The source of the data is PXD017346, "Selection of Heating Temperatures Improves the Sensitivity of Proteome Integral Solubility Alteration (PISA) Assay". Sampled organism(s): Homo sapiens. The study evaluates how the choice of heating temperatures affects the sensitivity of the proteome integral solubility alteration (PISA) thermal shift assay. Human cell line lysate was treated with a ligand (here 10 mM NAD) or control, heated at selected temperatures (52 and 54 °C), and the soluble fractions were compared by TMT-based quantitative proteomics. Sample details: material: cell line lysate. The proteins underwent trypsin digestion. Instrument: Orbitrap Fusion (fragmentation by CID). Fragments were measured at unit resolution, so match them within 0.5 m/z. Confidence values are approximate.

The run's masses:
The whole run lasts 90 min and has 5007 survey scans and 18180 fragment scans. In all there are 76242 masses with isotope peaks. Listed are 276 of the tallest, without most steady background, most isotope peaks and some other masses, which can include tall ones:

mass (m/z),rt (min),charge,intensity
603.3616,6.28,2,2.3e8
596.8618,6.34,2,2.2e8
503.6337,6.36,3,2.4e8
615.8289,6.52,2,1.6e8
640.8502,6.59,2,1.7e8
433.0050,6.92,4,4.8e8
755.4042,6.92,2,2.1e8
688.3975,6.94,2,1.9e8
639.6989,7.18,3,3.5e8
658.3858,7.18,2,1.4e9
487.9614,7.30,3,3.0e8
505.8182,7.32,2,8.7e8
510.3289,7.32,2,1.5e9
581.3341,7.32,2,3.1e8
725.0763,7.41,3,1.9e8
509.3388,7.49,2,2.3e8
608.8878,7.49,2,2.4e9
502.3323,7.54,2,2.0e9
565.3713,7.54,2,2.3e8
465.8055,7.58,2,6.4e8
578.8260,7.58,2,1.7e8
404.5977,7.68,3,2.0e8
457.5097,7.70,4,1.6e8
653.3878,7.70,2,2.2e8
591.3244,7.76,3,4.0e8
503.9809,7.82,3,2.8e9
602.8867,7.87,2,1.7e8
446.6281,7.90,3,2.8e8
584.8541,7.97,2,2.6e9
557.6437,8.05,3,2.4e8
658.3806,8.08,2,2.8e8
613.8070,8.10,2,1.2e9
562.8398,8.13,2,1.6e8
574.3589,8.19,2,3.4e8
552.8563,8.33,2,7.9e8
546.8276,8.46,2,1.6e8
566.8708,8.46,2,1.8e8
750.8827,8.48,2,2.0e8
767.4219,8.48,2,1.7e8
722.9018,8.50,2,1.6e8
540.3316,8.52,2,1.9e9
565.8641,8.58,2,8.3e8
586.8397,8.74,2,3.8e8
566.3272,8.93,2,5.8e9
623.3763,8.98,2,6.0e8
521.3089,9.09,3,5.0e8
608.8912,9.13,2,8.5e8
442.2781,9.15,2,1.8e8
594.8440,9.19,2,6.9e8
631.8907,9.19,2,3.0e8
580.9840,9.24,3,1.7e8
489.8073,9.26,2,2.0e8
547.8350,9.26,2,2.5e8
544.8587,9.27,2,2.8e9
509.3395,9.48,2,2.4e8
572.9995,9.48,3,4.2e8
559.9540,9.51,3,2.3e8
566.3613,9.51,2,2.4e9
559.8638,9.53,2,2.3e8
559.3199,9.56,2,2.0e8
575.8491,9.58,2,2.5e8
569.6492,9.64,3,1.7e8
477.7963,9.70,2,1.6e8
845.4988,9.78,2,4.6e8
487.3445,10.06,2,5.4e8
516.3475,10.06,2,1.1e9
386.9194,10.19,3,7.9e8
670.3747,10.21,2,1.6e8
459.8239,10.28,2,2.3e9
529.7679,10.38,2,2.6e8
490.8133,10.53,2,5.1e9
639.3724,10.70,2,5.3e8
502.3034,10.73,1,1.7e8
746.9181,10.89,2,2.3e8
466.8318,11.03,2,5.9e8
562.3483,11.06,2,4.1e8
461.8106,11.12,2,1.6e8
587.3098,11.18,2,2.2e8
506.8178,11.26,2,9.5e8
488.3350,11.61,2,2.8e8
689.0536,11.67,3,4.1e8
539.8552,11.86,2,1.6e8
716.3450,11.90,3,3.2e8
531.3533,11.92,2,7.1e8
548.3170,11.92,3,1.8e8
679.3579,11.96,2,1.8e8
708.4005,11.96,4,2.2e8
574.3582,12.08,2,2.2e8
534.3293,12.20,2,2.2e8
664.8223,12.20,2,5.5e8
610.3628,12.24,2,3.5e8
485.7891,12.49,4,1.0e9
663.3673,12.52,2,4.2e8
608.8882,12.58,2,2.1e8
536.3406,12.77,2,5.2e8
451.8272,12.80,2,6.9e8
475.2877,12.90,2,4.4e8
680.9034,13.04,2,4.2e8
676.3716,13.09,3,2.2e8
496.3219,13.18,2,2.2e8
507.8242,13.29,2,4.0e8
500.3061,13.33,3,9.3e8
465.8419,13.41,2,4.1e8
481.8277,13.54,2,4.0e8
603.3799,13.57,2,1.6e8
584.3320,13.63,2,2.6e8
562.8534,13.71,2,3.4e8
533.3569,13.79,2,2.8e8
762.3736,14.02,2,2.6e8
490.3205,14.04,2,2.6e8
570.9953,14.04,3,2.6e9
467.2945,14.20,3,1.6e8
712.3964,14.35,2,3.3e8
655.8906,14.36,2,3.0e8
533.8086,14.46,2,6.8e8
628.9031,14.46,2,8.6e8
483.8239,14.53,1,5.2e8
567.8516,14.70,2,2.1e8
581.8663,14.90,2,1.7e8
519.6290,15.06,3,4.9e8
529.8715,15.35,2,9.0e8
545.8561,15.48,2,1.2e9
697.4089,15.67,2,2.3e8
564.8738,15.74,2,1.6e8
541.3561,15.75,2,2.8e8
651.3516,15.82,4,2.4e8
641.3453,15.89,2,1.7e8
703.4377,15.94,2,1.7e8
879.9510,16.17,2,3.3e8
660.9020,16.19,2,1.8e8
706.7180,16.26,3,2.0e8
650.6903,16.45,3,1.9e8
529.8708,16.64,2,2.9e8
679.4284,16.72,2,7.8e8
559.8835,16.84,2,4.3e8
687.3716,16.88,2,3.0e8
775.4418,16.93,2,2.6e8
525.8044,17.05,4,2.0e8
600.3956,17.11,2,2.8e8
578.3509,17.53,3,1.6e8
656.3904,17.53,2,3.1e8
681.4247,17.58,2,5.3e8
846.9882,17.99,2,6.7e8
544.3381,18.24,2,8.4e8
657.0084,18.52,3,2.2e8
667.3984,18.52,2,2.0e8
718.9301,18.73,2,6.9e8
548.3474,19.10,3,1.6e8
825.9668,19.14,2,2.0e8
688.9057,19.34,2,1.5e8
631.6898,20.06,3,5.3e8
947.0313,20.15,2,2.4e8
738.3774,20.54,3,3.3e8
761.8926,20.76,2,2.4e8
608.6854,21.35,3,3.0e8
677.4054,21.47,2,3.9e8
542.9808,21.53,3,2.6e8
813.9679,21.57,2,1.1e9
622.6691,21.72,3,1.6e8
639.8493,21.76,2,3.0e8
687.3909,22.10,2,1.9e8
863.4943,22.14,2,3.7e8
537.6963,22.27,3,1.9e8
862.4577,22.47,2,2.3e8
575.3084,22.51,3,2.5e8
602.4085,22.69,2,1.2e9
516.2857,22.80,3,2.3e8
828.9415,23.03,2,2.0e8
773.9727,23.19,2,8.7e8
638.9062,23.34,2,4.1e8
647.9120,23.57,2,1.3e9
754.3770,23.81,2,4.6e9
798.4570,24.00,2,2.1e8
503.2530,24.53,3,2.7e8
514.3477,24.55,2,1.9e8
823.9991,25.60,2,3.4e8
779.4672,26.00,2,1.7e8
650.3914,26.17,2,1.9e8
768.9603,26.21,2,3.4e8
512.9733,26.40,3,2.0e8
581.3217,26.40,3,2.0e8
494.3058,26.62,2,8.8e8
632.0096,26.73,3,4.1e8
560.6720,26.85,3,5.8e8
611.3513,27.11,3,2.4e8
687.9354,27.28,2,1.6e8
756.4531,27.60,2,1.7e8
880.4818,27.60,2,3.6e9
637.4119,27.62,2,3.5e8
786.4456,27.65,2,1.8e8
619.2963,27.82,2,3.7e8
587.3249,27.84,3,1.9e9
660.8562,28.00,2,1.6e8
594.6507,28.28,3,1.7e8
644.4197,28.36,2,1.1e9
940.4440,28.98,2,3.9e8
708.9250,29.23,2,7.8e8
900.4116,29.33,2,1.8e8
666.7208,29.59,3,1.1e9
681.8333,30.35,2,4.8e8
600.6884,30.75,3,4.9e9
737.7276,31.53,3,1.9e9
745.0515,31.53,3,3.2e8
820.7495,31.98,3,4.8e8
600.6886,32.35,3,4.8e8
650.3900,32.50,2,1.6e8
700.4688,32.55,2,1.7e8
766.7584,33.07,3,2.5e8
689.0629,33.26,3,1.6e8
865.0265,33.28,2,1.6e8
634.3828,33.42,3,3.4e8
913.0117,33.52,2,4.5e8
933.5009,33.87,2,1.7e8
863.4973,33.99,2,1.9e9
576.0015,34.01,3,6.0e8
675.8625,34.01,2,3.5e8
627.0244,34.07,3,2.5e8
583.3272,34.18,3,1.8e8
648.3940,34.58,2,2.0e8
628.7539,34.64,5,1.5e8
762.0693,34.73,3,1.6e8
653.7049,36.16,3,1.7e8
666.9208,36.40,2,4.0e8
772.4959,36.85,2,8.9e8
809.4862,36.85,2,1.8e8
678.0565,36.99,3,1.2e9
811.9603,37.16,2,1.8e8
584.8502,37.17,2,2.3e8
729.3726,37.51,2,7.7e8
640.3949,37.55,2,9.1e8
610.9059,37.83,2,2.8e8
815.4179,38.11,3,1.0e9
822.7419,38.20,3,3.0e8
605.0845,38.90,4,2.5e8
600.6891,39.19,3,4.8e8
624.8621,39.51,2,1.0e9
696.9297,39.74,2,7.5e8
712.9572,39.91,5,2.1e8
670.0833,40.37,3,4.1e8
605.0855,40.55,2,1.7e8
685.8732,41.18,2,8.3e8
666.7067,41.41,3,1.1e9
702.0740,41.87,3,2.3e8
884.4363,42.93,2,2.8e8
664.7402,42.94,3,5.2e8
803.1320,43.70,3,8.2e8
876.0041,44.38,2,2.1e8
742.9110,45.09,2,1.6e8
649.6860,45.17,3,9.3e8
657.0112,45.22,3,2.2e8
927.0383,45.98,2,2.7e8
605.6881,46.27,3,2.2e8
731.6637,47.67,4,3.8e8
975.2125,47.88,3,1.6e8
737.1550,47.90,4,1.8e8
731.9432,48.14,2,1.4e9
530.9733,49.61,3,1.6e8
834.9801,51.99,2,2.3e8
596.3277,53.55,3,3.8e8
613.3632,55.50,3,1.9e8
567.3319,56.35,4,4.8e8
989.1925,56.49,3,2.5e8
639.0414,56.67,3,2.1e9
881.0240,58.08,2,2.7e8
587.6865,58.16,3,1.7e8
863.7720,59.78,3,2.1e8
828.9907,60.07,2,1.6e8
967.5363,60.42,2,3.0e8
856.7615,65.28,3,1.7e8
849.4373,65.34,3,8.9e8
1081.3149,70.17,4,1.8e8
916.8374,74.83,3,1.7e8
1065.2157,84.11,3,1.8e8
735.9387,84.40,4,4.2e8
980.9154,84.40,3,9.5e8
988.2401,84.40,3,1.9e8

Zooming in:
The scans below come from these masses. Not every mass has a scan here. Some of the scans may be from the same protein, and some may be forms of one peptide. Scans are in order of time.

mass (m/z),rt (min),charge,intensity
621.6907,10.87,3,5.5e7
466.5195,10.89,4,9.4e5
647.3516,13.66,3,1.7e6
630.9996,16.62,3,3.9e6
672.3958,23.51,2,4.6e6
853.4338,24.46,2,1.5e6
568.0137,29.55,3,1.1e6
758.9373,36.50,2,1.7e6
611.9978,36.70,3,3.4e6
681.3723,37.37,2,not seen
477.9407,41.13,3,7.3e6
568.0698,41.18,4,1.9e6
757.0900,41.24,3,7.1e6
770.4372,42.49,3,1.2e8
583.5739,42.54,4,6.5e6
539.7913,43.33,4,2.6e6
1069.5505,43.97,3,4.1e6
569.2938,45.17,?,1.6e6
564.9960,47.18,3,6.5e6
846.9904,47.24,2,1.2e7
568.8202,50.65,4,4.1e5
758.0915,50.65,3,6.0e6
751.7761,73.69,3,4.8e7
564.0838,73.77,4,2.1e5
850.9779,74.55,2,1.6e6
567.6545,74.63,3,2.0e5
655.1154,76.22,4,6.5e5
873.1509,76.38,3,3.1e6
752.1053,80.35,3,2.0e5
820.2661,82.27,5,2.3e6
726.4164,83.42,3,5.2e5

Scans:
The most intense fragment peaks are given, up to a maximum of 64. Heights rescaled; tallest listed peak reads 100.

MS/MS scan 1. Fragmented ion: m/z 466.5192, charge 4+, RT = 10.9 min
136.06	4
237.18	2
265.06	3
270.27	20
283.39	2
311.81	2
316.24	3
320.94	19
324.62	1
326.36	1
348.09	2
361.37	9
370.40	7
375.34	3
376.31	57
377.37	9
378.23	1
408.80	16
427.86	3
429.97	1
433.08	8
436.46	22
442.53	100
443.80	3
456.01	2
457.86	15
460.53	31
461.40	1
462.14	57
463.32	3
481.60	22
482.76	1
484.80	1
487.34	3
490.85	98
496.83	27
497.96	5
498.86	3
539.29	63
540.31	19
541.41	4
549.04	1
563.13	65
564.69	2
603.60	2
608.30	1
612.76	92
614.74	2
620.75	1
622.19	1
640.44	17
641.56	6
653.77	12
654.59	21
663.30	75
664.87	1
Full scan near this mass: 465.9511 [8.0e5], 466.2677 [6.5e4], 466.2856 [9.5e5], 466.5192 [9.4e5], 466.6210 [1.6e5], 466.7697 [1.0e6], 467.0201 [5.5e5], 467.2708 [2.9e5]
Suggested sequence: [TMT6plex]-MNRPAPVEVTYK[TMT6plex], probability 99%
Peak annotations: y1 +K[TMT6plex] (376.31), y2 +Y (539.29), y2^2 (270.27), y3 +T (640.44), y3^2 (320.94), y4^2 +V (370.40), b1 +[TMT6plex]-M (361.37), b3^2 +NR (316.24), b8^2 (563.13), b9^2 +V (612.76), b10^2 +T (663.30), precursor-H2O^4 (462.14), imm Y (136.06), y1 M+1 (377.37), y2 M+1 (540.31), y3 M+1 (641.56)

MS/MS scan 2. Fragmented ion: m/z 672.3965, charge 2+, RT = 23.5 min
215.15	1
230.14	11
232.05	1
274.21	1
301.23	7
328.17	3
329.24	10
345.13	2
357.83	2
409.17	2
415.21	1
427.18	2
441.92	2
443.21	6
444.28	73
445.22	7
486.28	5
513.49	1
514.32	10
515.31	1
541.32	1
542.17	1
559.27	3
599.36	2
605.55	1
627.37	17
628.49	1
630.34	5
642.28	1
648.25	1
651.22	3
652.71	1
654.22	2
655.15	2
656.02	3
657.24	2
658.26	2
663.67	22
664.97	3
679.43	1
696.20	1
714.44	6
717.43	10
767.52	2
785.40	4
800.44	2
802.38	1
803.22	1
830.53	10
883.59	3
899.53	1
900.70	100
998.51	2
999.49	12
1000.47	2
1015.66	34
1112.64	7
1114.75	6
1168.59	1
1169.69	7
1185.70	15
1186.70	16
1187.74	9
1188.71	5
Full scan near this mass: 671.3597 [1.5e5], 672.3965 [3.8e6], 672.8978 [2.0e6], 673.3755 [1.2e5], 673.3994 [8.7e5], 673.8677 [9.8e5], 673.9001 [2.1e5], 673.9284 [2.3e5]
Suggested sequence: [TMT6plex]-VNALSADVLGR, probability 99%
Peak annotations: y3 +LGR (345.13), y4 +V (444.28), y5 +D (559.27), y6 +A (630.34), y7 +S (717.43), y8 +L (830.53), y10 +NA (1015.66), b1 +[TMT6plex]-V (329.24), b2 +N (443.21), b3 +A (514.32), b4 +L (627.37), b5 +S (714.44), b6 +A (785.40), b8 +DV (999.49), b9 +L (1112.64), b10 +G (1169.69), y3-NH3 (328.17), y10-NH3 (998.51), a1 (301.23), a3 (486.28), a4 (599.36), precursor-H2O^2 (663.67), y4 M+1 (445.22), b3 M+1 (515.31), b4 M+1 (628.49), b8 M+1 (1000.47)

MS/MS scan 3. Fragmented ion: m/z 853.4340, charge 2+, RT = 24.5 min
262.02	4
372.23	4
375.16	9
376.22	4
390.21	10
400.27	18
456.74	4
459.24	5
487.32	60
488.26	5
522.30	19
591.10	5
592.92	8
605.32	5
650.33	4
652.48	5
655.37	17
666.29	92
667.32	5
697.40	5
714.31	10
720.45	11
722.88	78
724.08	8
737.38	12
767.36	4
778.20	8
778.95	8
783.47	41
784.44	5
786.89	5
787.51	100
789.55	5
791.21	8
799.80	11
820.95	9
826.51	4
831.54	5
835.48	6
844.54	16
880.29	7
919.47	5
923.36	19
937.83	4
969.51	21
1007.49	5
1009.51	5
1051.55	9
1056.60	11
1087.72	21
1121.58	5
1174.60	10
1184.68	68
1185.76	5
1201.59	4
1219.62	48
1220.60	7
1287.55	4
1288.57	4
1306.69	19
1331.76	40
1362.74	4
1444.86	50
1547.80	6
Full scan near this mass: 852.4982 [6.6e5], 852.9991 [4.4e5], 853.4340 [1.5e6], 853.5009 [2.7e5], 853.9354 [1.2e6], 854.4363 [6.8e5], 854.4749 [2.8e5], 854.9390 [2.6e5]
Suggested sequence: [TMT6plex]-GLSPAQADSQFLEN, probability 99%
Peak annotations: y2 +EN (262.02), y3 +L (375.16), y4 +F (522.30), y5 +Q (650.33), y6 +S (737.38), y8 +AD (923.36), y9 +Q (1051.55), y11 +PA (1219.62), y12 +S (1306.69), b2 +[TMT6plex]-GL (400.27), b3 +S (487.32), b5 +PA (655.37), b6 +Q (783.47), b8 +AD (969.51), b9 +S (1056.60), b10 +Q (1184.68), b11 +F (1331.76), b12 +L (1444.86), y6-NH3 (720.45), y7-NH3 (835.48), y11-H2O (1201.59), y12-H2O (1288.57), a2 (372.23), a3 (459.24), a7 (826.51), precursor-H2O^2 (844.54), b3 M+1 (488.26), b6 M+1 (784.44), b10 M+1 (1185.76), y11 M+1 (1220.60)

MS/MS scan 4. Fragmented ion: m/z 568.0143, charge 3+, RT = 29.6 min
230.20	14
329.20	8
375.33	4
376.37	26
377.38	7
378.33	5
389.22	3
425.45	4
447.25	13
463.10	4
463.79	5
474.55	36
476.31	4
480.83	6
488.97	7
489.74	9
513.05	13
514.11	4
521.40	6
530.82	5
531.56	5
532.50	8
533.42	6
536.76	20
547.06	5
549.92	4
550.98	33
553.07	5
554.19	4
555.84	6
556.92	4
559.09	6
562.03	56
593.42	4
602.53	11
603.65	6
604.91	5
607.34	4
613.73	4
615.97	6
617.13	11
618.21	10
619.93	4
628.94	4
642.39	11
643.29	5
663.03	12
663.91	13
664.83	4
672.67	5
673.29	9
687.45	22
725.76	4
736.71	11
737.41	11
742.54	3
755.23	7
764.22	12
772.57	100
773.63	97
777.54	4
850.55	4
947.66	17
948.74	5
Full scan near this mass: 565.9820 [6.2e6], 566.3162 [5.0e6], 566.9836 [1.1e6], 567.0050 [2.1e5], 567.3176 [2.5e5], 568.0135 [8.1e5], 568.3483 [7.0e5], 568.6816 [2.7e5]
Suggested sequence: [TMT6plex]-VANQIPPEILK[TMT6plex], carrying a sodium ion in place of a proton (+21.982 Da) at an undetermined site, probability 90%
Peak annotations: y1 +K[TMT6plex] (376.37), y3 +IL (602.53), y5 +PE[Cation:Na] (850.55), y6 +P (947.66), y6^2 (474.55), y10^2 (687.45), b4 (642.39), b8^2 (550.98), b10^2 +IL (663.91), precursor-H2O^3 (562.03), y3 M+1 (603.65), b4 M+1 (643.29), y6 M+1 (948.74)

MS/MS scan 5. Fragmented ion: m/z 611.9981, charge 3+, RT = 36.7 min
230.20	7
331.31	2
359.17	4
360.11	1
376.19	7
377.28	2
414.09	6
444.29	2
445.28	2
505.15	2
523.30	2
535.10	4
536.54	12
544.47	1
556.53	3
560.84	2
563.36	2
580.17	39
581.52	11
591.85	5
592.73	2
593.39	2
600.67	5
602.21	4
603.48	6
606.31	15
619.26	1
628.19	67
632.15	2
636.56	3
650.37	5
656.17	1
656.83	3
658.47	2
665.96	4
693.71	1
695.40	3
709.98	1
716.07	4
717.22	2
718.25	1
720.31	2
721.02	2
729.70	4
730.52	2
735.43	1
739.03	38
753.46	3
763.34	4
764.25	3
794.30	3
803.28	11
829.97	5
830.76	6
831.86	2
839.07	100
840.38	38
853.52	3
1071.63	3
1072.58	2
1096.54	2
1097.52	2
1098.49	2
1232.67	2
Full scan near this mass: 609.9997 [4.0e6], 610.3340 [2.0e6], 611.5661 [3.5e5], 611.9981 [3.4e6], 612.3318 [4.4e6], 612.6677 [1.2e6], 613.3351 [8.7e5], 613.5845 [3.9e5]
Suggested sequence: [TMT6plex]-EGFSIPVSADGFK[TMT6plex] + a sodium ion in place of a proton (+21.982 Da) (site open), probability 90%
Peak annotations: y1 +K[TMT6plex] (376.19), y3 +GF (580.17), y8 (1071.63), y8^2 (536.54), y10^2 +SI (636.56), b4 (650.37), b5 +I (763.34), b10^2 (628.19), precursor-H2O^3 (606.31), y1 M+1 (377.28), y8 M+1 (1072.58)

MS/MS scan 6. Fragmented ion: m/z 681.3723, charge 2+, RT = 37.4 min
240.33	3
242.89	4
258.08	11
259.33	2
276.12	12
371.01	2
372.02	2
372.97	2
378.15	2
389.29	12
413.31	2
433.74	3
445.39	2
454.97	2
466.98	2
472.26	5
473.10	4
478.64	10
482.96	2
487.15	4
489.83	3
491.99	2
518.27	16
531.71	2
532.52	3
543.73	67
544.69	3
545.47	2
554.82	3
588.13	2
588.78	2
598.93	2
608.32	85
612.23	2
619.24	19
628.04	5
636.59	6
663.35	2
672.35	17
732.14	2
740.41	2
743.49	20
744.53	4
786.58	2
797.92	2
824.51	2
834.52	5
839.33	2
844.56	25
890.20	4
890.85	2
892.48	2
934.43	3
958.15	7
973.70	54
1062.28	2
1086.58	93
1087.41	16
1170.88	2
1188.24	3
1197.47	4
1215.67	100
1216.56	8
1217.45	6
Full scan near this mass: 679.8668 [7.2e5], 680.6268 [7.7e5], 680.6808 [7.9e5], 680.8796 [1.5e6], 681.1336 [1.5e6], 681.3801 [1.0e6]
Suggested sequence: [TMT6plex]-LESALTELEQ, probability 99%
Peak annotations: y2 +EQ (276.12), y3 +L (389.29), y4 +E (518.27), y5 +T (619.24), b2 +[TMT6plex]-LE (472.26), b5 +SAL (743.49), b6 +T (844.56), b7 +E (973.70), b8 +L (1086.58), b9 +E (1215.67), y2-H2O (258.08), b4-H2O (612.23), precursor-H2O^2 (672.35), b5 M+1 (744.53), b8 M+1 (1087.41), b9 M+1 (1216.56)

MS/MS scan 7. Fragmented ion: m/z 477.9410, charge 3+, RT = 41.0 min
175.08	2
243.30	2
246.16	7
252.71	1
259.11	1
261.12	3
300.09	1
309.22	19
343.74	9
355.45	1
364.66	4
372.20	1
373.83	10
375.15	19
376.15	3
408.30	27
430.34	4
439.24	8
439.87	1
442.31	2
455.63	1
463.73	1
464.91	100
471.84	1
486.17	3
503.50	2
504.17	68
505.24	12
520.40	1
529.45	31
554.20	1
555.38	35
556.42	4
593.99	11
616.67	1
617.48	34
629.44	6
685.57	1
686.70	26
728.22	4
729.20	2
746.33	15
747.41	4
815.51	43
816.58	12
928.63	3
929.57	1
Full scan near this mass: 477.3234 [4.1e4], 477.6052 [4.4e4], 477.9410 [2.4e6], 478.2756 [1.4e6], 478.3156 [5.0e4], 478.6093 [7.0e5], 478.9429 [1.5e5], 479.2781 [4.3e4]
Suggested sequence: [TMT6plex]-VLLMELEEAR, probability 99%
Peak annotations: y2 +AR (246.16), y3 +E (375.15), y4 +E (504.17), y5 +L (617.48), y5^2 (309.22), y6 +E (746.33), y6^2 (373.83), y7^2 +M (439.24), b2 +[TMT6plex]-VL (442.31), b3 +L (555.38), b4^2 +M (343.74), b5 +E (815.51), b5^2 (408.30), b6 +L (928.63), b6^2 (464.91), b7^2 +E (529.45), b8^2 +E (593.99), b9^2 +A (629.44), y4-H2O (486.17), y6-H2O^2 (364.66), y7-H2O^2 (430.34), y3 M+1 (376.15), y4 M+1 (505.24), b3 M+1 (556.42), y6 M+1 (747.41), b5 M+1 (816.58), b6 M+1 (929.57)

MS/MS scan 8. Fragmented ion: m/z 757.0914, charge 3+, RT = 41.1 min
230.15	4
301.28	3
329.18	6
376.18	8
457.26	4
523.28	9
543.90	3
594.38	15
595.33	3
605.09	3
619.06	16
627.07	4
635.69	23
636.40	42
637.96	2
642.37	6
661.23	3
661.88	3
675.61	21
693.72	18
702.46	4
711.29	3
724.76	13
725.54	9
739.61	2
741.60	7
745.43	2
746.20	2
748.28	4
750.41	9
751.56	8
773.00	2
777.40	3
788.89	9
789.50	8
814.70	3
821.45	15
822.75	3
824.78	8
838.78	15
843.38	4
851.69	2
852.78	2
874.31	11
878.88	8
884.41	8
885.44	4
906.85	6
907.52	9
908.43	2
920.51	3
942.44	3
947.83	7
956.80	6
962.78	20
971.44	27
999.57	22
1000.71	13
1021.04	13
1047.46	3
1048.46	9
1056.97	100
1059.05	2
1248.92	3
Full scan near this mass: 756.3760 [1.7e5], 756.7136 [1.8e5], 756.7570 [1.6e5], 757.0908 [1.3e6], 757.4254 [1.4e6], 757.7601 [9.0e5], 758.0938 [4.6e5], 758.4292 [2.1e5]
Suggested sequence: [TMT6plex]-VQGGALEDSQLVAGVAFK[TMT6plex] and a sodium ion in place of a proton (+21.982 Da), position not fixed by the fragments, probability 90%
Peak annotations: y1 +K[TMT6plex] (376.18), y2 +F (523.28), y3 +A (594.38), y5 +GV (750.41), y6 +A (821.45), y7 +V (920.51), y11^2 (693.72), y15^2 (878.88), y16^2 +G (906.85), y17^2 +Q (971.44), b1 +[TMT6plex]-V (329.18), b2 +Q (457.26), b5 +GGA (642.37), b7 +LE (884.41), b10^2 +D[Cation:Na]SQ (619.06), b11^2 +L (675.61), b12^2 +V (724.76), b14^2 +AG (788.89), b15^2 +V (838.78), b16^2 +A (874.31), a1 (301.28), y3 M+1 (595.33), b7 M+1 (885.44)

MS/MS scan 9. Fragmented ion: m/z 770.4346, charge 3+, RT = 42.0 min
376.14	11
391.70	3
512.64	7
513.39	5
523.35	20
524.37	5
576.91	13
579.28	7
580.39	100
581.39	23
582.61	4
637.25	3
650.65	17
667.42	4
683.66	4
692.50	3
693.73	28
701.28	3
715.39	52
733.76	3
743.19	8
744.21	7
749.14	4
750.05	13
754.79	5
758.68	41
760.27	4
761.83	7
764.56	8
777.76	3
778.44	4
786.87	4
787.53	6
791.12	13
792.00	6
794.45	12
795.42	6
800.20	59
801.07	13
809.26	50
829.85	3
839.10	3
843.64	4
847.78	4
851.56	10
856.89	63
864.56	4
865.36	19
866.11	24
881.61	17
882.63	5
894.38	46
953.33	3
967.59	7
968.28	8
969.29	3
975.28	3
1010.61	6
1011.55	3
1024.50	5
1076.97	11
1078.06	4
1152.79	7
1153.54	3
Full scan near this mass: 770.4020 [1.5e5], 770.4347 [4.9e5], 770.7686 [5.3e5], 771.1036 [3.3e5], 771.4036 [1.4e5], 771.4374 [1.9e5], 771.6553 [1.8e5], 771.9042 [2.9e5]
Suggested sequence: [TMT6plex]-VRPAELEQFESTIGFK[TMT6plex], probability 99%
Peak annotations: y1 +K[TMT6plex] (376.14), y2 +F (523.35), y3 +G (580.39), y4 +I (693.73), y5 +T (794.45), y6 +S (881.61), y7 +E (1010.61), b7 (1024.50), b8 +Q (1152.79), b8^2 (576.91), b9^2 +F (650.65), b11^2 +ES (758.68), b12^2 +T (809.26), b13^2 +I (865.36), b14^2 +G (894.38), b15^2 +F (967.59), b12-H2O^2 (800.20), y2 M+1 (524.37), y3 M+1 (581.39), y5 M+1 (795.42), y6 M+1 (882.63), y7 M+1 (1011.55)

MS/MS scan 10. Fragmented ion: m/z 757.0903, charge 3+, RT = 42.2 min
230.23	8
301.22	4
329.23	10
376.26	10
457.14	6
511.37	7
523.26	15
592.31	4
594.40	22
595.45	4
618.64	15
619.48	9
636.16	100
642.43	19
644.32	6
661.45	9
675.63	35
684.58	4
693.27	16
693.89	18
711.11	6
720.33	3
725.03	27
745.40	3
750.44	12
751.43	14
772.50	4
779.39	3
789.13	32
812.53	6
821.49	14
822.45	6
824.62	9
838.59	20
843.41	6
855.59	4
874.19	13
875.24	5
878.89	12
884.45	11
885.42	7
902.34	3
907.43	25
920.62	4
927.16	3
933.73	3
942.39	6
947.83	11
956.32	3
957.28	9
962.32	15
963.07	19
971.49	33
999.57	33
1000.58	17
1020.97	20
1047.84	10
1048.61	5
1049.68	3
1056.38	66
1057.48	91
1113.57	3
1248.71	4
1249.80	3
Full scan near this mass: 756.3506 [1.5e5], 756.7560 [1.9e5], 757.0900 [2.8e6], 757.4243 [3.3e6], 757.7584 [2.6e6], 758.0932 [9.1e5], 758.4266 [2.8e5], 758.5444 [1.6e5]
Suggested sequence: unassigned

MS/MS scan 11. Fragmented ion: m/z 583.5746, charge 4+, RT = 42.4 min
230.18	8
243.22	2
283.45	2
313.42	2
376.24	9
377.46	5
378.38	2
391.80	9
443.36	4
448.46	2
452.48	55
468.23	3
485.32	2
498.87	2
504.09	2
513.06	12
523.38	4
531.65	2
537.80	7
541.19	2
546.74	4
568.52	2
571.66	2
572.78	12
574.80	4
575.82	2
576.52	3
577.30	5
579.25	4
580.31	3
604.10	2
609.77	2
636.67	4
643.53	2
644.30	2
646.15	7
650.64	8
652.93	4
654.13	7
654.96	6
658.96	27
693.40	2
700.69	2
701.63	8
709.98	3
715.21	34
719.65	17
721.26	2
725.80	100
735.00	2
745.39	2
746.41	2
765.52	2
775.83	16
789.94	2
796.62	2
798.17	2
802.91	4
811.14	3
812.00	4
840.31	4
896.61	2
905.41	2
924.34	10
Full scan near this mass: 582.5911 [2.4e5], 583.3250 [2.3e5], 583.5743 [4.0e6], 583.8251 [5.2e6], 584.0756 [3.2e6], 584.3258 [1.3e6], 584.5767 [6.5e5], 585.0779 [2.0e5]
Compared with scan 9, the neutral mass is about 21.99 Da heavier. Shared peaks include scan 9's y1, y2 and y4.
Suggested sequence: [TMT6plex]-VRPAELEQFESTIGFK[TMT6plex] + a sodium ion in place of a proton (+21.982 Da) (site open), probability 90%
Peak annotations: y1 +K[TMT6plex] (376.24), y2 +F (523.38), y4 +IG (693.40), y11^2 (775.83), y14^2 +PAE (924.34), b2 +[TMT6plex]-VR (485.32), b5^2 +PAE (391.80), b7^2 +LE (513.06), b10^2 +QFE[Cation:Na] (725.80)

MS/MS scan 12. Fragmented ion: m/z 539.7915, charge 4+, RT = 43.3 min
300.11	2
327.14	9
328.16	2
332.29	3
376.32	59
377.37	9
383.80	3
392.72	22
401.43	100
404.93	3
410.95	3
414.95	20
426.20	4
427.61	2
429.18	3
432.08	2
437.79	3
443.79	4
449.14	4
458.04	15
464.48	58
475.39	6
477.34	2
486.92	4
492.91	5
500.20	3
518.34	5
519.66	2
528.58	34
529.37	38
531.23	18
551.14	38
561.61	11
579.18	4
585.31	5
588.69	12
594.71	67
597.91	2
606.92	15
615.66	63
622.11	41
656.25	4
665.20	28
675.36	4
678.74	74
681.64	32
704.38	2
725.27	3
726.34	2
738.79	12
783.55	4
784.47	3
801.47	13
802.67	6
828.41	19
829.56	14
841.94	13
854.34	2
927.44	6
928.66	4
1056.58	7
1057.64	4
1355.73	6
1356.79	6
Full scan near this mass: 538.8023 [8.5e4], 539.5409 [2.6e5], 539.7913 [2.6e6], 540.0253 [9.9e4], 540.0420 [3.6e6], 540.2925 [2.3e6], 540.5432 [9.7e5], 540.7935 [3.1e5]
Suggested sequence: [TMT6plex]-NSSYFVEWIPNN[Deamidated]VK[TMT6plex], probability 50% / [TMT6plex]-NSSYFVEWIPN[Deamidated]NVK[TMT6plex], probability 45%
Peak annotations, assuming the first: y1 +K[TMT6plex] (376.32), y2 +V (475.39), y4 +NN[Deamidated] (704.38), y5 +P (801.47), y5^2 (401.43), y6^2 +I (458.04), y7^2 +W (551.14), y8^2 +E (615.66), y9^2 +V (665.20), y10^2 +F (738.79), b3 +[TMT6plex]-NSS (518.34), b5 +YF (828.41), b5^2 (414.95), b6 +V (927.44), b6^2 (464.48), b7 +E (1056.58), b7^2 (528.58), b8^2 +W (622.11), b9 +I (1355.73), b9^2 (678.74), y5-H2O (783.55), b3-H2O (500.20), y1 M+1 (377.37), b7 M+1 (1057.64), b9 M+1 (1356.79)

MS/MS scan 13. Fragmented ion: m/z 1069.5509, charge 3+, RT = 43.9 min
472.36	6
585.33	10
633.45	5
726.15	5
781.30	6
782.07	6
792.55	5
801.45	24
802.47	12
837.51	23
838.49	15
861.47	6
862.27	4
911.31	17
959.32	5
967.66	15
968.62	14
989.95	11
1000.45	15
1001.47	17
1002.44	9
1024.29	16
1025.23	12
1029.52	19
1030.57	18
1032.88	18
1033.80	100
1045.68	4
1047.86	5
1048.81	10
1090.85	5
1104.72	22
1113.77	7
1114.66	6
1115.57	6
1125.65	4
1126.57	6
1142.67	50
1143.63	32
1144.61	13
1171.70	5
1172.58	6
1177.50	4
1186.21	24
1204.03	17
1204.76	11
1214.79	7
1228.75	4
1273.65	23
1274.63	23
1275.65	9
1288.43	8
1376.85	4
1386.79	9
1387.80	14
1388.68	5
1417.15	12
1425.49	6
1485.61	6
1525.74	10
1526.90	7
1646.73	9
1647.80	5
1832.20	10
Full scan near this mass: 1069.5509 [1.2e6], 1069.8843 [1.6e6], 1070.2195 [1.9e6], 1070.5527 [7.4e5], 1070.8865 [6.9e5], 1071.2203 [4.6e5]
Suggested sequence: [TMT6plex]-EILTDNNIPHGQC[Carbamidomethyl]VIC[Carbamidomethyl]LYGFQEK[TMT6plex], probability 99%
Peak annotations: y3 +QEK[TMT6plex] (633.45), y5 +GF (837.51), y6 +Y (1000.45), y7 +L (1113.77), y8 +C[Carbamidomethyl] (1273.65), y9 +I (1386.79), y15^2 (1032.88), y18^2 +NNI (1204.03), b2 +[TMT6plex]-EI (472.36), b3 +L (585.33), b5 +TD (801.45), b7 +NN (1029.52), b8 +I (1142.67), b10 +PH (1376.85), b12^2 +GQ (781.30), b13^2 +C[Carbamidomethyl] (861.47), b14^2 +V (911.31), b15^2 +I (967.66), b8-NH3 (1125.65), a7 (1001.47), b5 M+1 (802.47), y5 M+1 (838.49), b8 M+1 (1143.63), y8 M+1 (1274.63)

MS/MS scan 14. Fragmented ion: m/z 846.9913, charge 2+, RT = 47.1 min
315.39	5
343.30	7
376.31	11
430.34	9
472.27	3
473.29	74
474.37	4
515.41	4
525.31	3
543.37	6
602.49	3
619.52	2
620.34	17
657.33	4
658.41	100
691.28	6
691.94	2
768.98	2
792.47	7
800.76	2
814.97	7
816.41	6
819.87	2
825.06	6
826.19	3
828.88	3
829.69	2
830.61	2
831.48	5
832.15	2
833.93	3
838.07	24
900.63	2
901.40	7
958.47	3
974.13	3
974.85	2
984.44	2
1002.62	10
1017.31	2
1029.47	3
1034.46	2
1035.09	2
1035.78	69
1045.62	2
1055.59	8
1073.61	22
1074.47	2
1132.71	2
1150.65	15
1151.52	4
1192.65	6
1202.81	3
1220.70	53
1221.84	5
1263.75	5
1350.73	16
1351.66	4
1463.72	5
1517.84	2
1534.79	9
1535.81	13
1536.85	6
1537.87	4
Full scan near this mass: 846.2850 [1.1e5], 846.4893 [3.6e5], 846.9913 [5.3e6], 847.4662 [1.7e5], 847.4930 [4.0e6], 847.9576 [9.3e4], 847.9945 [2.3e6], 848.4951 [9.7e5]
Suggested sequence: [TMT6plex]-LSIDWGTAFPK[TMT6plex], probability 99%
Peak annotations: y1 +K[TMT6plex] (376.31), y2 +P (473.29), y3 +F (620.34), y5 +TA (792.47), y7 +WG (1035.78), y8 +D (1150.65), y9 +I (1263.75), y10 +S (1350.73), b1 +[TMT6plex]-L (343.30), b2 +S (430.34), b3 +I (543.37), b4 +D (658.41), b6 +WG (901.40), b7 +T (1002.62), b8 +A (1073.61), b9 +F (1220.70), y3-H2O (602.49), y6-H2O (831.48), y8-H2O (1132.71), b3-H2O (525.31), b8-H2O (1055.59), a1 (315.39), a3 (515.41), a8 (1045.62), a9 (1192.65), precursor-H2O^2 (838.07), y2 M+1 (474.37), b8 M+1 (1074.47), y8 M+1 (1151.52), b9 M+1 (1221.84), y10 M+1 (1351.66)

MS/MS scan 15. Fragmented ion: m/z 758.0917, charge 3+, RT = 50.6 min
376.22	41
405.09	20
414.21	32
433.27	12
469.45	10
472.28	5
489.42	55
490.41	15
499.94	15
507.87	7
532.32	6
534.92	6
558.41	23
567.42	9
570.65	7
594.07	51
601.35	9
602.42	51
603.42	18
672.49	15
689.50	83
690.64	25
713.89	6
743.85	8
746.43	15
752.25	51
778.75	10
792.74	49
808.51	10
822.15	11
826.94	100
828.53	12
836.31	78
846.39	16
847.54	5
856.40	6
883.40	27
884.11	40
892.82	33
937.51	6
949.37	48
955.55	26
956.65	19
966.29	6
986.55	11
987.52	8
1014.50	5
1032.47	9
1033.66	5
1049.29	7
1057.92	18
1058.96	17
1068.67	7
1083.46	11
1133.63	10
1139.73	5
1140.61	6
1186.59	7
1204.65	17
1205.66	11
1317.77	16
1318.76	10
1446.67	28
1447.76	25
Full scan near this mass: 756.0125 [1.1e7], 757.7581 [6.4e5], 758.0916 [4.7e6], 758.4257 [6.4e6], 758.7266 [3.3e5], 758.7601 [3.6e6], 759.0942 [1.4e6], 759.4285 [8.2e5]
Suggested sequence: [TMT6plex]-LEEASSWTAIEHSLLK[TMT6plex], probability 99%
Peak annotations: y1 +K[TMT6plex] (376.22), y2 +L (489.42), y3 +L (602.42), y4 +S (689.50), y6 +EH (955.55), y7 +I (1068.67), y7^2 (534.92), y8 +A (1139.73), y8^2 (570.65), y10^2 +WT (713.89), b2 +[TMT6plex]-LE (472.28), b3 +E (601.35), b6 +ASS (846.39), b7 +W (1032.47), b8 +T (1133.63), b8^2 (567.42), b9 +A (1204.65), b10 +I (1317.77), b11 +E (1446.67), b12^2 +H (792.74), b14^2 +SL (892.82), b15^2 +L (949.37), y5-H2O (808.51), y6-H2O (937.51), b7-H2O (1014.50), b9-H2O (1186.59), b9-H2O^2 (594.07), b13-H2O^2 (826.94), b14-H2O^2 (883.40), y9^3 or y5^2 (414.21), b8-H2O^2 or y13^3 (558.41), y4-NH3 or b4 (672.49), b13^2 or y13^2 (836.31), precursor-H2O^3 (752.25), y2 M+1 (490.41), y3 M+1 (603.42), y4 M+1 (690.64), b6 M+1 (847.54), y6 M+1 (956.65), b7 M+1 (1033.66), b9 M+1 (1205.66), b10 M+1 (1318.76), b11 M+1 (1447.76)

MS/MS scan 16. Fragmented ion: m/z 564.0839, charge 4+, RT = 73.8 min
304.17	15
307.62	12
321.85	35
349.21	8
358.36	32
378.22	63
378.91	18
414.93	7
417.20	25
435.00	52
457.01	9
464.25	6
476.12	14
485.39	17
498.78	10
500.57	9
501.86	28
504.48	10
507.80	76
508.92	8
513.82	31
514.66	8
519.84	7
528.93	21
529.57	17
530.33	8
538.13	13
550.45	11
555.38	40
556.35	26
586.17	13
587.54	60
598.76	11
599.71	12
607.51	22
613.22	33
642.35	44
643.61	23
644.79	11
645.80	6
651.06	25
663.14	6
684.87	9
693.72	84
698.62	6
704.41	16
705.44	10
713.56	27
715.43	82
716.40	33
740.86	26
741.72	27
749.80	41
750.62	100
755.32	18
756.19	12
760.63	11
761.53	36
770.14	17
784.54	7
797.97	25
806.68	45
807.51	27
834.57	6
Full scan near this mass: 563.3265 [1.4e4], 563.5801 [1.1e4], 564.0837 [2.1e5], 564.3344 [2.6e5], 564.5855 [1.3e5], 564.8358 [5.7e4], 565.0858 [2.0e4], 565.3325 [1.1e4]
Suggested sequence: [TMT6plex]-GQNLLLTNLQTIQGILER, probability 99%
Peak annotations: y2 +ER (304.17), y3 +L (417.20), y5 +GI (587.54), y6 +Q (715.43), y6^2 (358.36), y7^2 +I (414.93), y9^2 +QT (529.57), y10^2 +L (586.17), y12^2 +TN (693.72), y13^2 +L (749.80), y14^2 +L (806.68), b4 (642.35), b5 +L (755.32), b9^2 (598.76), b10^2 +Q (663.14), b11^2 +T (713.56), b12^2 +I (770.14), y6 M+1 (716.40)

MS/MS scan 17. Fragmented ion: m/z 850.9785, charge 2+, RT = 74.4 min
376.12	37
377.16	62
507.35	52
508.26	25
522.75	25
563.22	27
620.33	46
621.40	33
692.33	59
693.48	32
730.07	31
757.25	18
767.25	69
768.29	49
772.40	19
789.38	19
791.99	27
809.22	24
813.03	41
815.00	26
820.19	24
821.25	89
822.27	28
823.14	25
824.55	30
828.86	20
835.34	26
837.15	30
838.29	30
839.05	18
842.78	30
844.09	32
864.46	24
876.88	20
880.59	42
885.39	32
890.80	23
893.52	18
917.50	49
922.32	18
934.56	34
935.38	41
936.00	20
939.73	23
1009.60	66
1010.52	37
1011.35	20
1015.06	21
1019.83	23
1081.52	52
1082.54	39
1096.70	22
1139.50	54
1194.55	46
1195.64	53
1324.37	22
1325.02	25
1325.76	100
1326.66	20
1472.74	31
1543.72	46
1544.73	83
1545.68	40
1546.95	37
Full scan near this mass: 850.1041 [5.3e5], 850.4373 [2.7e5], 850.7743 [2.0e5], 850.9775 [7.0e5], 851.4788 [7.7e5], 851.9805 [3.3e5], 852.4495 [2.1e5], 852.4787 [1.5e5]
Suggested sequence: [TMT6plex]-FWEELFLMK[TMT6plex], probability 99%
Peak annotations: y1 +K[TMT6plex] (376.12), y2 +M (507.35), y3 +L (620.33), y4 +F (767.25), y5 +L (880.59), y6 +E (1009.60), b1 +[TMT6plex]-F (377.16), b2 +W (563.22), b3 +E (692.33), b4 +E (821.25), b5 +L (934.56), b6 +F (1081.52), b7 +L (1194.55), b8 +M (1325.76), precursor-NH3^2 (842.78), b3 M+1 (693.48), b4 M+1 (822.27), y6 M+1 (1010.52), b6 M+1 (1082.54), b8 M+1 (1326.66)

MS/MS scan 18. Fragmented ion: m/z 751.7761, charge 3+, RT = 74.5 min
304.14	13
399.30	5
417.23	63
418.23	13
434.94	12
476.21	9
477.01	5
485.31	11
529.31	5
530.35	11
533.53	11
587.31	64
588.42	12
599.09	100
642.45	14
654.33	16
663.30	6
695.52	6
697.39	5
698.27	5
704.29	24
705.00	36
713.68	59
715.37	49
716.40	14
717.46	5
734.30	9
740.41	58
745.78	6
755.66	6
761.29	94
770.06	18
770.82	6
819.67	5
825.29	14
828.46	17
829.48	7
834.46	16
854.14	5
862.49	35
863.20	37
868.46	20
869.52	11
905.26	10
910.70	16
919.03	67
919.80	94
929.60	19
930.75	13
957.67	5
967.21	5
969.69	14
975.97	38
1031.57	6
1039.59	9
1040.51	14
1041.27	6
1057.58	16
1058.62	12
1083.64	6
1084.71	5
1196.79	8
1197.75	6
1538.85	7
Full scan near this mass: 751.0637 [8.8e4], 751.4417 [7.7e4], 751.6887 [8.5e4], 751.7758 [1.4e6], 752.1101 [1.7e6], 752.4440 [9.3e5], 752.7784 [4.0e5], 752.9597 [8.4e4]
The same neutral mass as scan 16, in a different charge state. The peaks in common include scan 16's b4, b9^2, b11^2, b12^2, y2, y3, y5 and y6.
Suggested sequence: [TMT6plex]-GQNLLLTNLQTIQGILER, probability 99%
Peak annotations: y2 +ER (304.14), y3 +L (417.23), y4 +I (530.35), y5 +G (587.31), y6 +Q (715.37), y7 +I (828.46), y8 +T (929.60), y9 +Q (1057.58), y15^2 (863.20), y16^2 +N (919.80), b4 (642.45), b6 +LL (868.46), b6^2 (434.94), b7 +T (969.69), b7^2 (485.31), b8 +N (1083.64), b9 +L (1196.79), b9^2 (599.09), b11^2 +QT (713.68), b12 +I (1538.85), b12^2 (770.06), b13^2 +Q (834.46), b14^2 +G (862.49), b15^2 +I (919.03), b16^2 +L (975.97), y3-H2O (399.30), y6-H2O (697.39), y9-H2O (1039.59), b12-H2O^2 (761.29), b10-H2O^2 or b10-NH3^2 (654.33), y9-NH3 or b17^2 (1040.51), precursor-H2O^3 (745.78), y3 M+1 (418.23), y5 M+1 (588.42), y6 M+1 (716.40), y7 M+1 (829.48), b6 M+1 (869.52), y8 M+1 (930.75), y9 M+1 (1058.62), b9 M+1 (1197.75)

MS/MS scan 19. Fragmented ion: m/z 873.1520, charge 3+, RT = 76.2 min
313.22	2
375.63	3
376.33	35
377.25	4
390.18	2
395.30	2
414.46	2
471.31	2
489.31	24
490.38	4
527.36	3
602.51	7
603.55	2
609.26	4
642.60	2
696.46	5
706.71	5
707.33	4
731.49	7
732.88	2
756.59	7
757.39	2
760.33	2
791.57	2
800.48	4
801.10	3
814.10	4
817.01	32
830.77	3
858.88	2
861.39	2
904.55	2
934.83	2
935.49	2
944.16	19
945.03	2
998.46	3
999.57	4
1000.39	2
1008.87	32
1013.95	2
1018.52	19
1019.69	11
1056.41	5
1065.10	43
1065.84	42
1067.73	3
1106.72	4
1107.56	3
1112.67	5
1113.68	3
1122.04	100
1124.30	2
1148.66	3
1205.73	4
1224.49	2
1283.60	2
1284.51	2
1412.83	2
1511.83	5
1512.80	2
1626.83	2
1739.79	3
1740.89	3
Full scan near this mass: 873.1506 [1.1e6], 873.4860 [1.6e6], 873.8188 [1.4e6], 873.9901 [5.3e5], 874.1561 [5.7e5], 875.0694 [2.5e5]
Suggested sequence: [TMT6plex]-ALLSSSDDPPAEVDIFELLK[TMT6plex], probability 99%
Peak annotations: y1 +K[TMT6plex] (376.33), y2 +L (489.31), y3 +L (602.51), y4 +E (731.49), y7 +DIF (1106.72), y8 +V (1205.73), y12^2 (800.48), b2 +[TMT6plex]-AL (414.46), b3 +L (527.36), b8 (1018.52), b11 +PPA (1283.60), b11^2 (642.60), b12 +E (1412.83), b13 +V (1511.83), b13^2 (756.59), b14 +D (1626.83), b14^2 (814.10), b15 +I (1739.79), b16^2 +F (944.16), b17^2 +E (1008.87), b18^2 +L (1065.10), b19^2 +L (1122.04), y2-H2O (471.31), b17-H2O^2 (999.57), b19-H2O^2 (1112.67), y1 M+1 (377.25), y2 M+1 (490.38), b8 M+1 (1019.69), y7 M+1 (1107.56), b11 M+1 (1284.51), b13 M+1 (1512.80), b15 M+1 (1740.89)

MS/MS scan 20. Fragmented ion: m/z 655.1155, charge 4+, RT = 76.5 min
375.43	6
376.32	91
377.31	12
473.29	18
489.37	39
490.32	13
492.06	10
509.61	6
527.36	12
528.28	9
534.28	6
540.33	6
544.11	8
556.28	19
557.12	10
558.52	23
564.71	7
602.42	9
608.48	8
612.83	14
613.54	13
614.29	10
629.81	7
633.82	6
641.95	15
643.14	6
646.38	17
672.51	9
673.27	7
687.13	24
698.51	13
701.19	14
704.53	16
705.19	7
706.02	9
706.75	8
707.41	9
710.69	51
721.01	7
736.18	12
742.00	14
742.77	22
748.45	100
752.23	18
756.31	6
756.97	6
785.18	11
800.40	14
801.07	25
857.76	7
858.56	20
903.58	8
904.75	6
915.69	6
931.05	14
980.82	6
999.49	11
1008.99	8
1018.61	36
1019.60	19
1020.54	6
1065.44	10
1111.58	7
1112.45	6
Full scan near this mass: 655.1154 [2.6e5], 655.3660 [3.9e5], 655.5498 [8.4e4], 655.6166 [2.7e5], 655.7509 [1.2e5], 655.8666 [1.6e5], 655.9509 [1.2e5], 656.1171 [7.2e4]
The same neutral mass as scan 19, in a different charge state and at about the same time. Shared peaks include scan 19's b8, b13^2, b17^2, b18^2, y1, y2, y3 and y12^2.
Suggested sequence: [TMT6plex]-ALLSSSDDPPAEVDIFELLK[TMT6plex], probability 99%
Peak annotations: y1 +K[TMT6plex] (376.32), y2 +L (489.37), y3 +L (602.42), y11^2 (752.23), y12^2 +P (800.40), y14^2 +DD (915.69), b3 +[TMT6plex]-ALL (527.36), b7 (903.58), b8 +D (1018.61), b12^2 (706.75), b13^2 +V (756.31), b17^2 (1008.99), b18^2 +L (1065.44), y1 M+1 (377.31), y2 M+1 (490.32), b7 M+1 (904.75), b8 M+1 (1019.60)

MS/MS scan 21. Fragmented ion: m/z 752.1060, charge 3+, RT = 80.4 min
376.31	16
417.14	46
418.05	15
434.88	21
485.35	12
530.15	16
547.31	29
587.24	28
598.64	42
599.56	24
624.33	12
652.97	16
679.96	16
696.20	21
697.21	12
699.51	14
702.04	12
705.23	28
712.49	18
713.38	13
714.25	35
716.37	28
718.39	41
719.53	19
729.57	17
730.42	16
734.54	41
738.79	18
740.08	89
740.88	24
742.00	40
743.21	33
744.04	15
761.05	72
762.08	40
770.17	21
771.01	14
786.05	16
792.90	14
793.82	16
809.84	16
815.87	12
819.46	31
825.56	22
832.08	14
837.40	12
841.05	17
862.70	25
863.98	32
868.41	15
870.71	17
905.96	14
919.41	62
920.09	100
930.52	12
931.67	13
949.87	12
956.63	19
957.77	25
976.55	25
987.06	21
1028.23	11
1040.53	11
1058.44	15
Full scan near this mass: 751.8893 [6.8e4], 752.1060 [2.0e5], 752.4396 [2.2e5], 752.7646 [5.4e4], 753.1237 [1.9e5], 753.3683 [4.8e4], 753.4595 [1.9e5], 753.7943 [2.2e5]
Suggested sequence: [TMT6plex]-GQNLLLTNLQTIQ[Deamidated]GILER, probability 45%
Peak annotations: y3 +LER (417.14), y5 +GI (587.24), y6 +Q[Deamidated] (716.37), y8 +TI (930.52), y9 +Q (1058.44), y15^2 (863.98), b6 (868.41), b9^2 +TNL (598.64), b12^2 +QTI (770.17), b15^2 +Q[Deamidated]GI (919.41), b4-H2O (624.33), b12-H2O^2 (761.05), y4 or y9^2 (530.15), b17^2 or y9-H2O (1040.53), y3 M+1 (418.05)

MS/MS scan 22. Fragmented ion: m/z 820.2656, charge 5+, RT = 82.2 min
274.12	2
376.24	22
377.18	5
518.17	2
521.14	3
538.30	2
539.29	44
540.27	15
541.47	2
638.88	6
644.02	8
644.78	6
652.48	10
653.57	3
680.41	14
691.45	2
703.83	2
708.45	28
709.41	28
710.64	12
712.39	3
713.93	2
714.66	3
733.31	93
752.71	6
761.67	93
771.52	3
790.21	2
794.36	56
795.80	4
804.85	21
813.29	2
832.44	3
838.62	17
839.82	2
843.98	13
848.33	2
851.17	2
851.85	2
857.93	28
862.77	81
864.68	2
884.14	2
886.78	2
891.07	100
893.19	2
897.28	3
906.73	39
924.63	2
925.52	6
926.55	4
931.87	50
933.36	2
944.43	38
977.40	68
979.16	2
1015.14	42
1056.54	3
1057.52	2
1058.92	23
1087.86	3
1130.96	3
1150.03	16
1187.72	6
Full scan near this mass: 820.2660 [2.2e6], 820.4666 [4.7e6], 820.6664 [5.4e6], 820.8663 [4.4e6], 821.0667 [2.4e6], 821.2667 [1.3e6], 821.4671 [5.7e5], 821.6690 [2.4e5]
Suggested sequence: [TMT6plex]-SK[TMT6plex]PIIAEPEIHGAQPLDGVTGFLVLMSEGLYK[TMT6plex], probability 99%
Peak annotations: y1 +K[TMT6plex] (376.24), y2 +Y (539.29), y3 +L (652.48), y4 +G (709.41), y6 +SE (925.52), y7 +M (1056.54), y13^2 (843.98), b3 +[TMT6plex]-SK[TMT6plex]P (771.52), b9^2 (712.39), b19^3 (804.85), y5 or b20^3 (838.62), y1 M+1 (377.18), y2 M+1 (540.27), y3 M+1 (653.57), y6 M+1 (926.55), y7 M+1 (1057.52)

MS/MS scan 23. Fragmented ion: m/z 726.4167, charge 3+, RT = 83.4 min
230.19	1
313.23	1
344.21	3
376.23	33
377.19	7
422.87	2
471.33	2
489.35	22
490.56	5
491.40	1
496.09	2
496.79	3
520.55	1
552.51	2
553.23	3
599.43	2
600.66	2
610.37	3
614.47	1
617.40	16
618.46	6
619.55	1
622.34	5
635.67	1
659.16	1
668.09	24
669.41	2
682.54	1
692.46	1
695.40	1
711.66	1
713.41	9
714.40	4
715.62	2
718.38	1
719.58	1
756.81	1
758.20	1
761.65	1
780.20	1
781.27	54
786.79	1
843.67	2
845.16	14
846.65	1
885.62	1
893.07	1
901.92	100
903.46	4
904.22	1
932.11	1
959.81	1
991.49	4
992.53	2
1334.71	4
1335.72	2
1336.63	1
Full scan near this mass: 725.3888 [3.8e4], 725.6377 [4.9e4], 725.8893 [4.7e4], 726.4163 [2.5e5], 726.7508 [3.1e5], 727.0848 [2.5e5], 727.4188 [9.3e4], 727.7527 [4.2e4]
Suggested sequence: [TMT6plex]-VVDAVMM[Oxidation]LDDLLQLK[TMT6plex], probability 60% / [TMT6plex]-VVDAVM[Oxidation]MLDDLLQLK[TMT6plex], probability 35%
Peak annotations, assuming the first: y1 +K[TMT6plex] (376.23), y2 +L (489.35), y3 +Q (617.40), b5 (713.41), b7 +MM[Oxidation] (991.49), b9^2 +LD (610.37), b10 +D (1334.71), b10^2 (668.09), b12^2 +LL (781.27), b13^2 +Q (845.16), b14^2 +L (901.92), y3-H2O (599.43), y1 M+1 (377.19), y3 M+1 (618.46), b5 M+1 (714.40), b7 M+1 (992.53), b10 M+1 (1335.72)

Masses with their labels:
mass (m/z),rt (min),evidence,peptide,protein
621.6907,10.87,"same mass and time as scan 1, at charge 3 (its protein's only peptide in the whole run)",[TMT6plex]-MNRPAPVEVTYK[TMT6plex],PTP4A1 (rests on one peptide)
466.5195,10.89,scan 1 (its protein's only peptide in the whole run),[TMT6plex]-MNRPAPVEVTYK[TMT6plex],PTP4A1 (rests on one peptide)
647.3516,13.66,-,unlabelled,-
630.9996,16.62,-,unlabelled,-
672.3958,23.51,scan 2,[TMT6plex]-VNALSADVLGR,CCT7
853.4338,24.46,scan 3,[TMT6plex]-GLSPAQADSQFLEN,EPB41L2
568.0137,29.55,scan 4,[TMT6plex]-VANQIPPEILK[TMT6plex] with a sodium ion in place of a proton (+21.982 Da); the site is not settled,DPH1
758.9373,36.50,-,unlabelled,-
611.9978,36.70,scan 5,"[TMT6plex]-EGFSIPVSADGFK[TMT6plex] plus a sodium ion in place of a proton (+21.982 Da), site not determined",RANBP2 (or a close relative)
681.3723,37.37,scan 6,[TMT6plex]-LESALTELEQ,TPR
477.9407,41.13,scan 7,[TMT6plex]-VLLMELEEAR,TPR
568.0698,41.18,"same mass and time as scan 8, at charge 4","[TMT6plex]-VQGGALEDSQLVAGVAFK[TMT6plex], carrying a sodium ion in place of a proton (+21.982 Da) at an undetermined site",CCT7
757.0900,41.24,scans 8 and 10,"[TMT6plex]-VQGGALEDSQLVAGVAFK[TMT6plex] plus a sodium ion in place of a proton (+21.982 Da), site not determined",CCT7
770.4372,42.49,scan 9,[TMT6plex]-VRPAELEQFESTIGFK[TMT6plex],EPB41L2
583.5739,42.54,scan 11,"[TMT6plex]-VRPAELEQFESTIGFK[TMT6plex], carrying a sodium ion in place of a proton (+21.982 Da) at an undetermined site",EPB41L2
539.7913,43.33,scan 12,[TMT6plex]-NSSYFVEWIPNN[Deamidated]VK[TMT6plex] (site uncertain),TUBB4A (or a close relative)
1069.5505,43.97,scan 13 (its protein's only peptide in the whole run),[TMT6plex]-EILTDNNIPHGQC[Carbamidomethyl]VIC[Carbamidomethyl]LYGFQEK[TMT6plex],RNF25 (rests on one peptide)
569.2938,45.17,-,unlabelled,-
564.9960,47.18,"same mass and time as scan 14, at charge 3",[TMT6plex]-LSIDWGTAFPK[TMT6plex],DPH1
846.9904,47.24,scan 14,[TMT6plex]-LSIDWGTAFPK[TMT6plex],DPH1
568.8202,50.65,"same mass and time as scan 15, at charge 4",[TMT6plex]-LEEASSWTAIEHSLLK[TMT6plex],MED24
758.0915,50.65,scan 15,[TMT6plex]-LEEASSWTAIEHSLLK[TMT6plex],MED24
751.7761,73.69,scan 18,[TMT6plex]-GQNLLLTNLQTIQGILER,TPR
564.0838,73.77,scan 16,[TMT6plex]-GQNLLLTNLQTIQGILER,TPR
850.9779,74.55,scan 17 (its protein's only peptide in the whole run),[TMT6plex]-FWEELFLMK[TMT6plex],ARMH3 (rests on one peptide)
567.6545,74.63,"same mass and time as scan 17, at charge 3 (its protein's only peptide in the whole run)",[TMT6plex]-FWEELFLMK[TMT6plex],ARMH3 (rests on one peptide)
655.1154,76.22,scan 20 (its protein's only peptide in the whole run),[TMT6plex]-ALLSSSDDPPAEVDIFELLK[TMT6plex],TBC1D9B (rests on one peptide)
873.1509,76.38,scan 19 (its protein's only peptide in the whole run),[TMT6plex]-ALLSSSDDPPAEVDIFELLK[TMT6plex],TBC1D9B (rests on one peptide)
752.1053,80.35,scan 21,[TMT6plex]-GQNLLLTNLQTIQ[Deamidated]GILER (only a guess),"TPR, if the peptide is right"
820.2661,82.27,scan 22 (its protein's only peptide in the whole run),[TMT6plex]-SK[TMT6plex]PIIAEPEIHGAQPLDGVTGFLVLMSEGLYK[TMT6plex],TAB1 (rests on one peptide)
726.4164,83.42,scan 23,[TMT6plex]-VVDAVMM[Oxidation]LDDLLQLK[TMT6plex] (site uncertain),CCT7

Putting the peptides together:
- Scans 2, 8 and 23: 3 peptides of T-complex protein 1 subunit eta (CCT7, Q99832). These scans cover residues 179-193, 200-217 and 334-344 of its 543 residues.
- Scans 3, 9 and 11: 2 peptides of Band 4.1-like protein 2 (EPB41L2, O43491). These scans cover residues 384-397 and 459-474 of its 1005 residues.
- Scans 4 and 14: 2 peptides of 2-(3-amino-3-carboxypropyl)histidine synthase subunit 1 (DPH1, Q9BZG8). These scans cover residues 28-38 and 345-355 of its 438 residues.
- Scans 6, 7, 16 and 18: 3 peptides of Nucleoprotein TPR (TPR, P12270). These scans cover residues 502-511, 583-592 and 811-828 of its 2363 residues. Scan 21 may belong here too.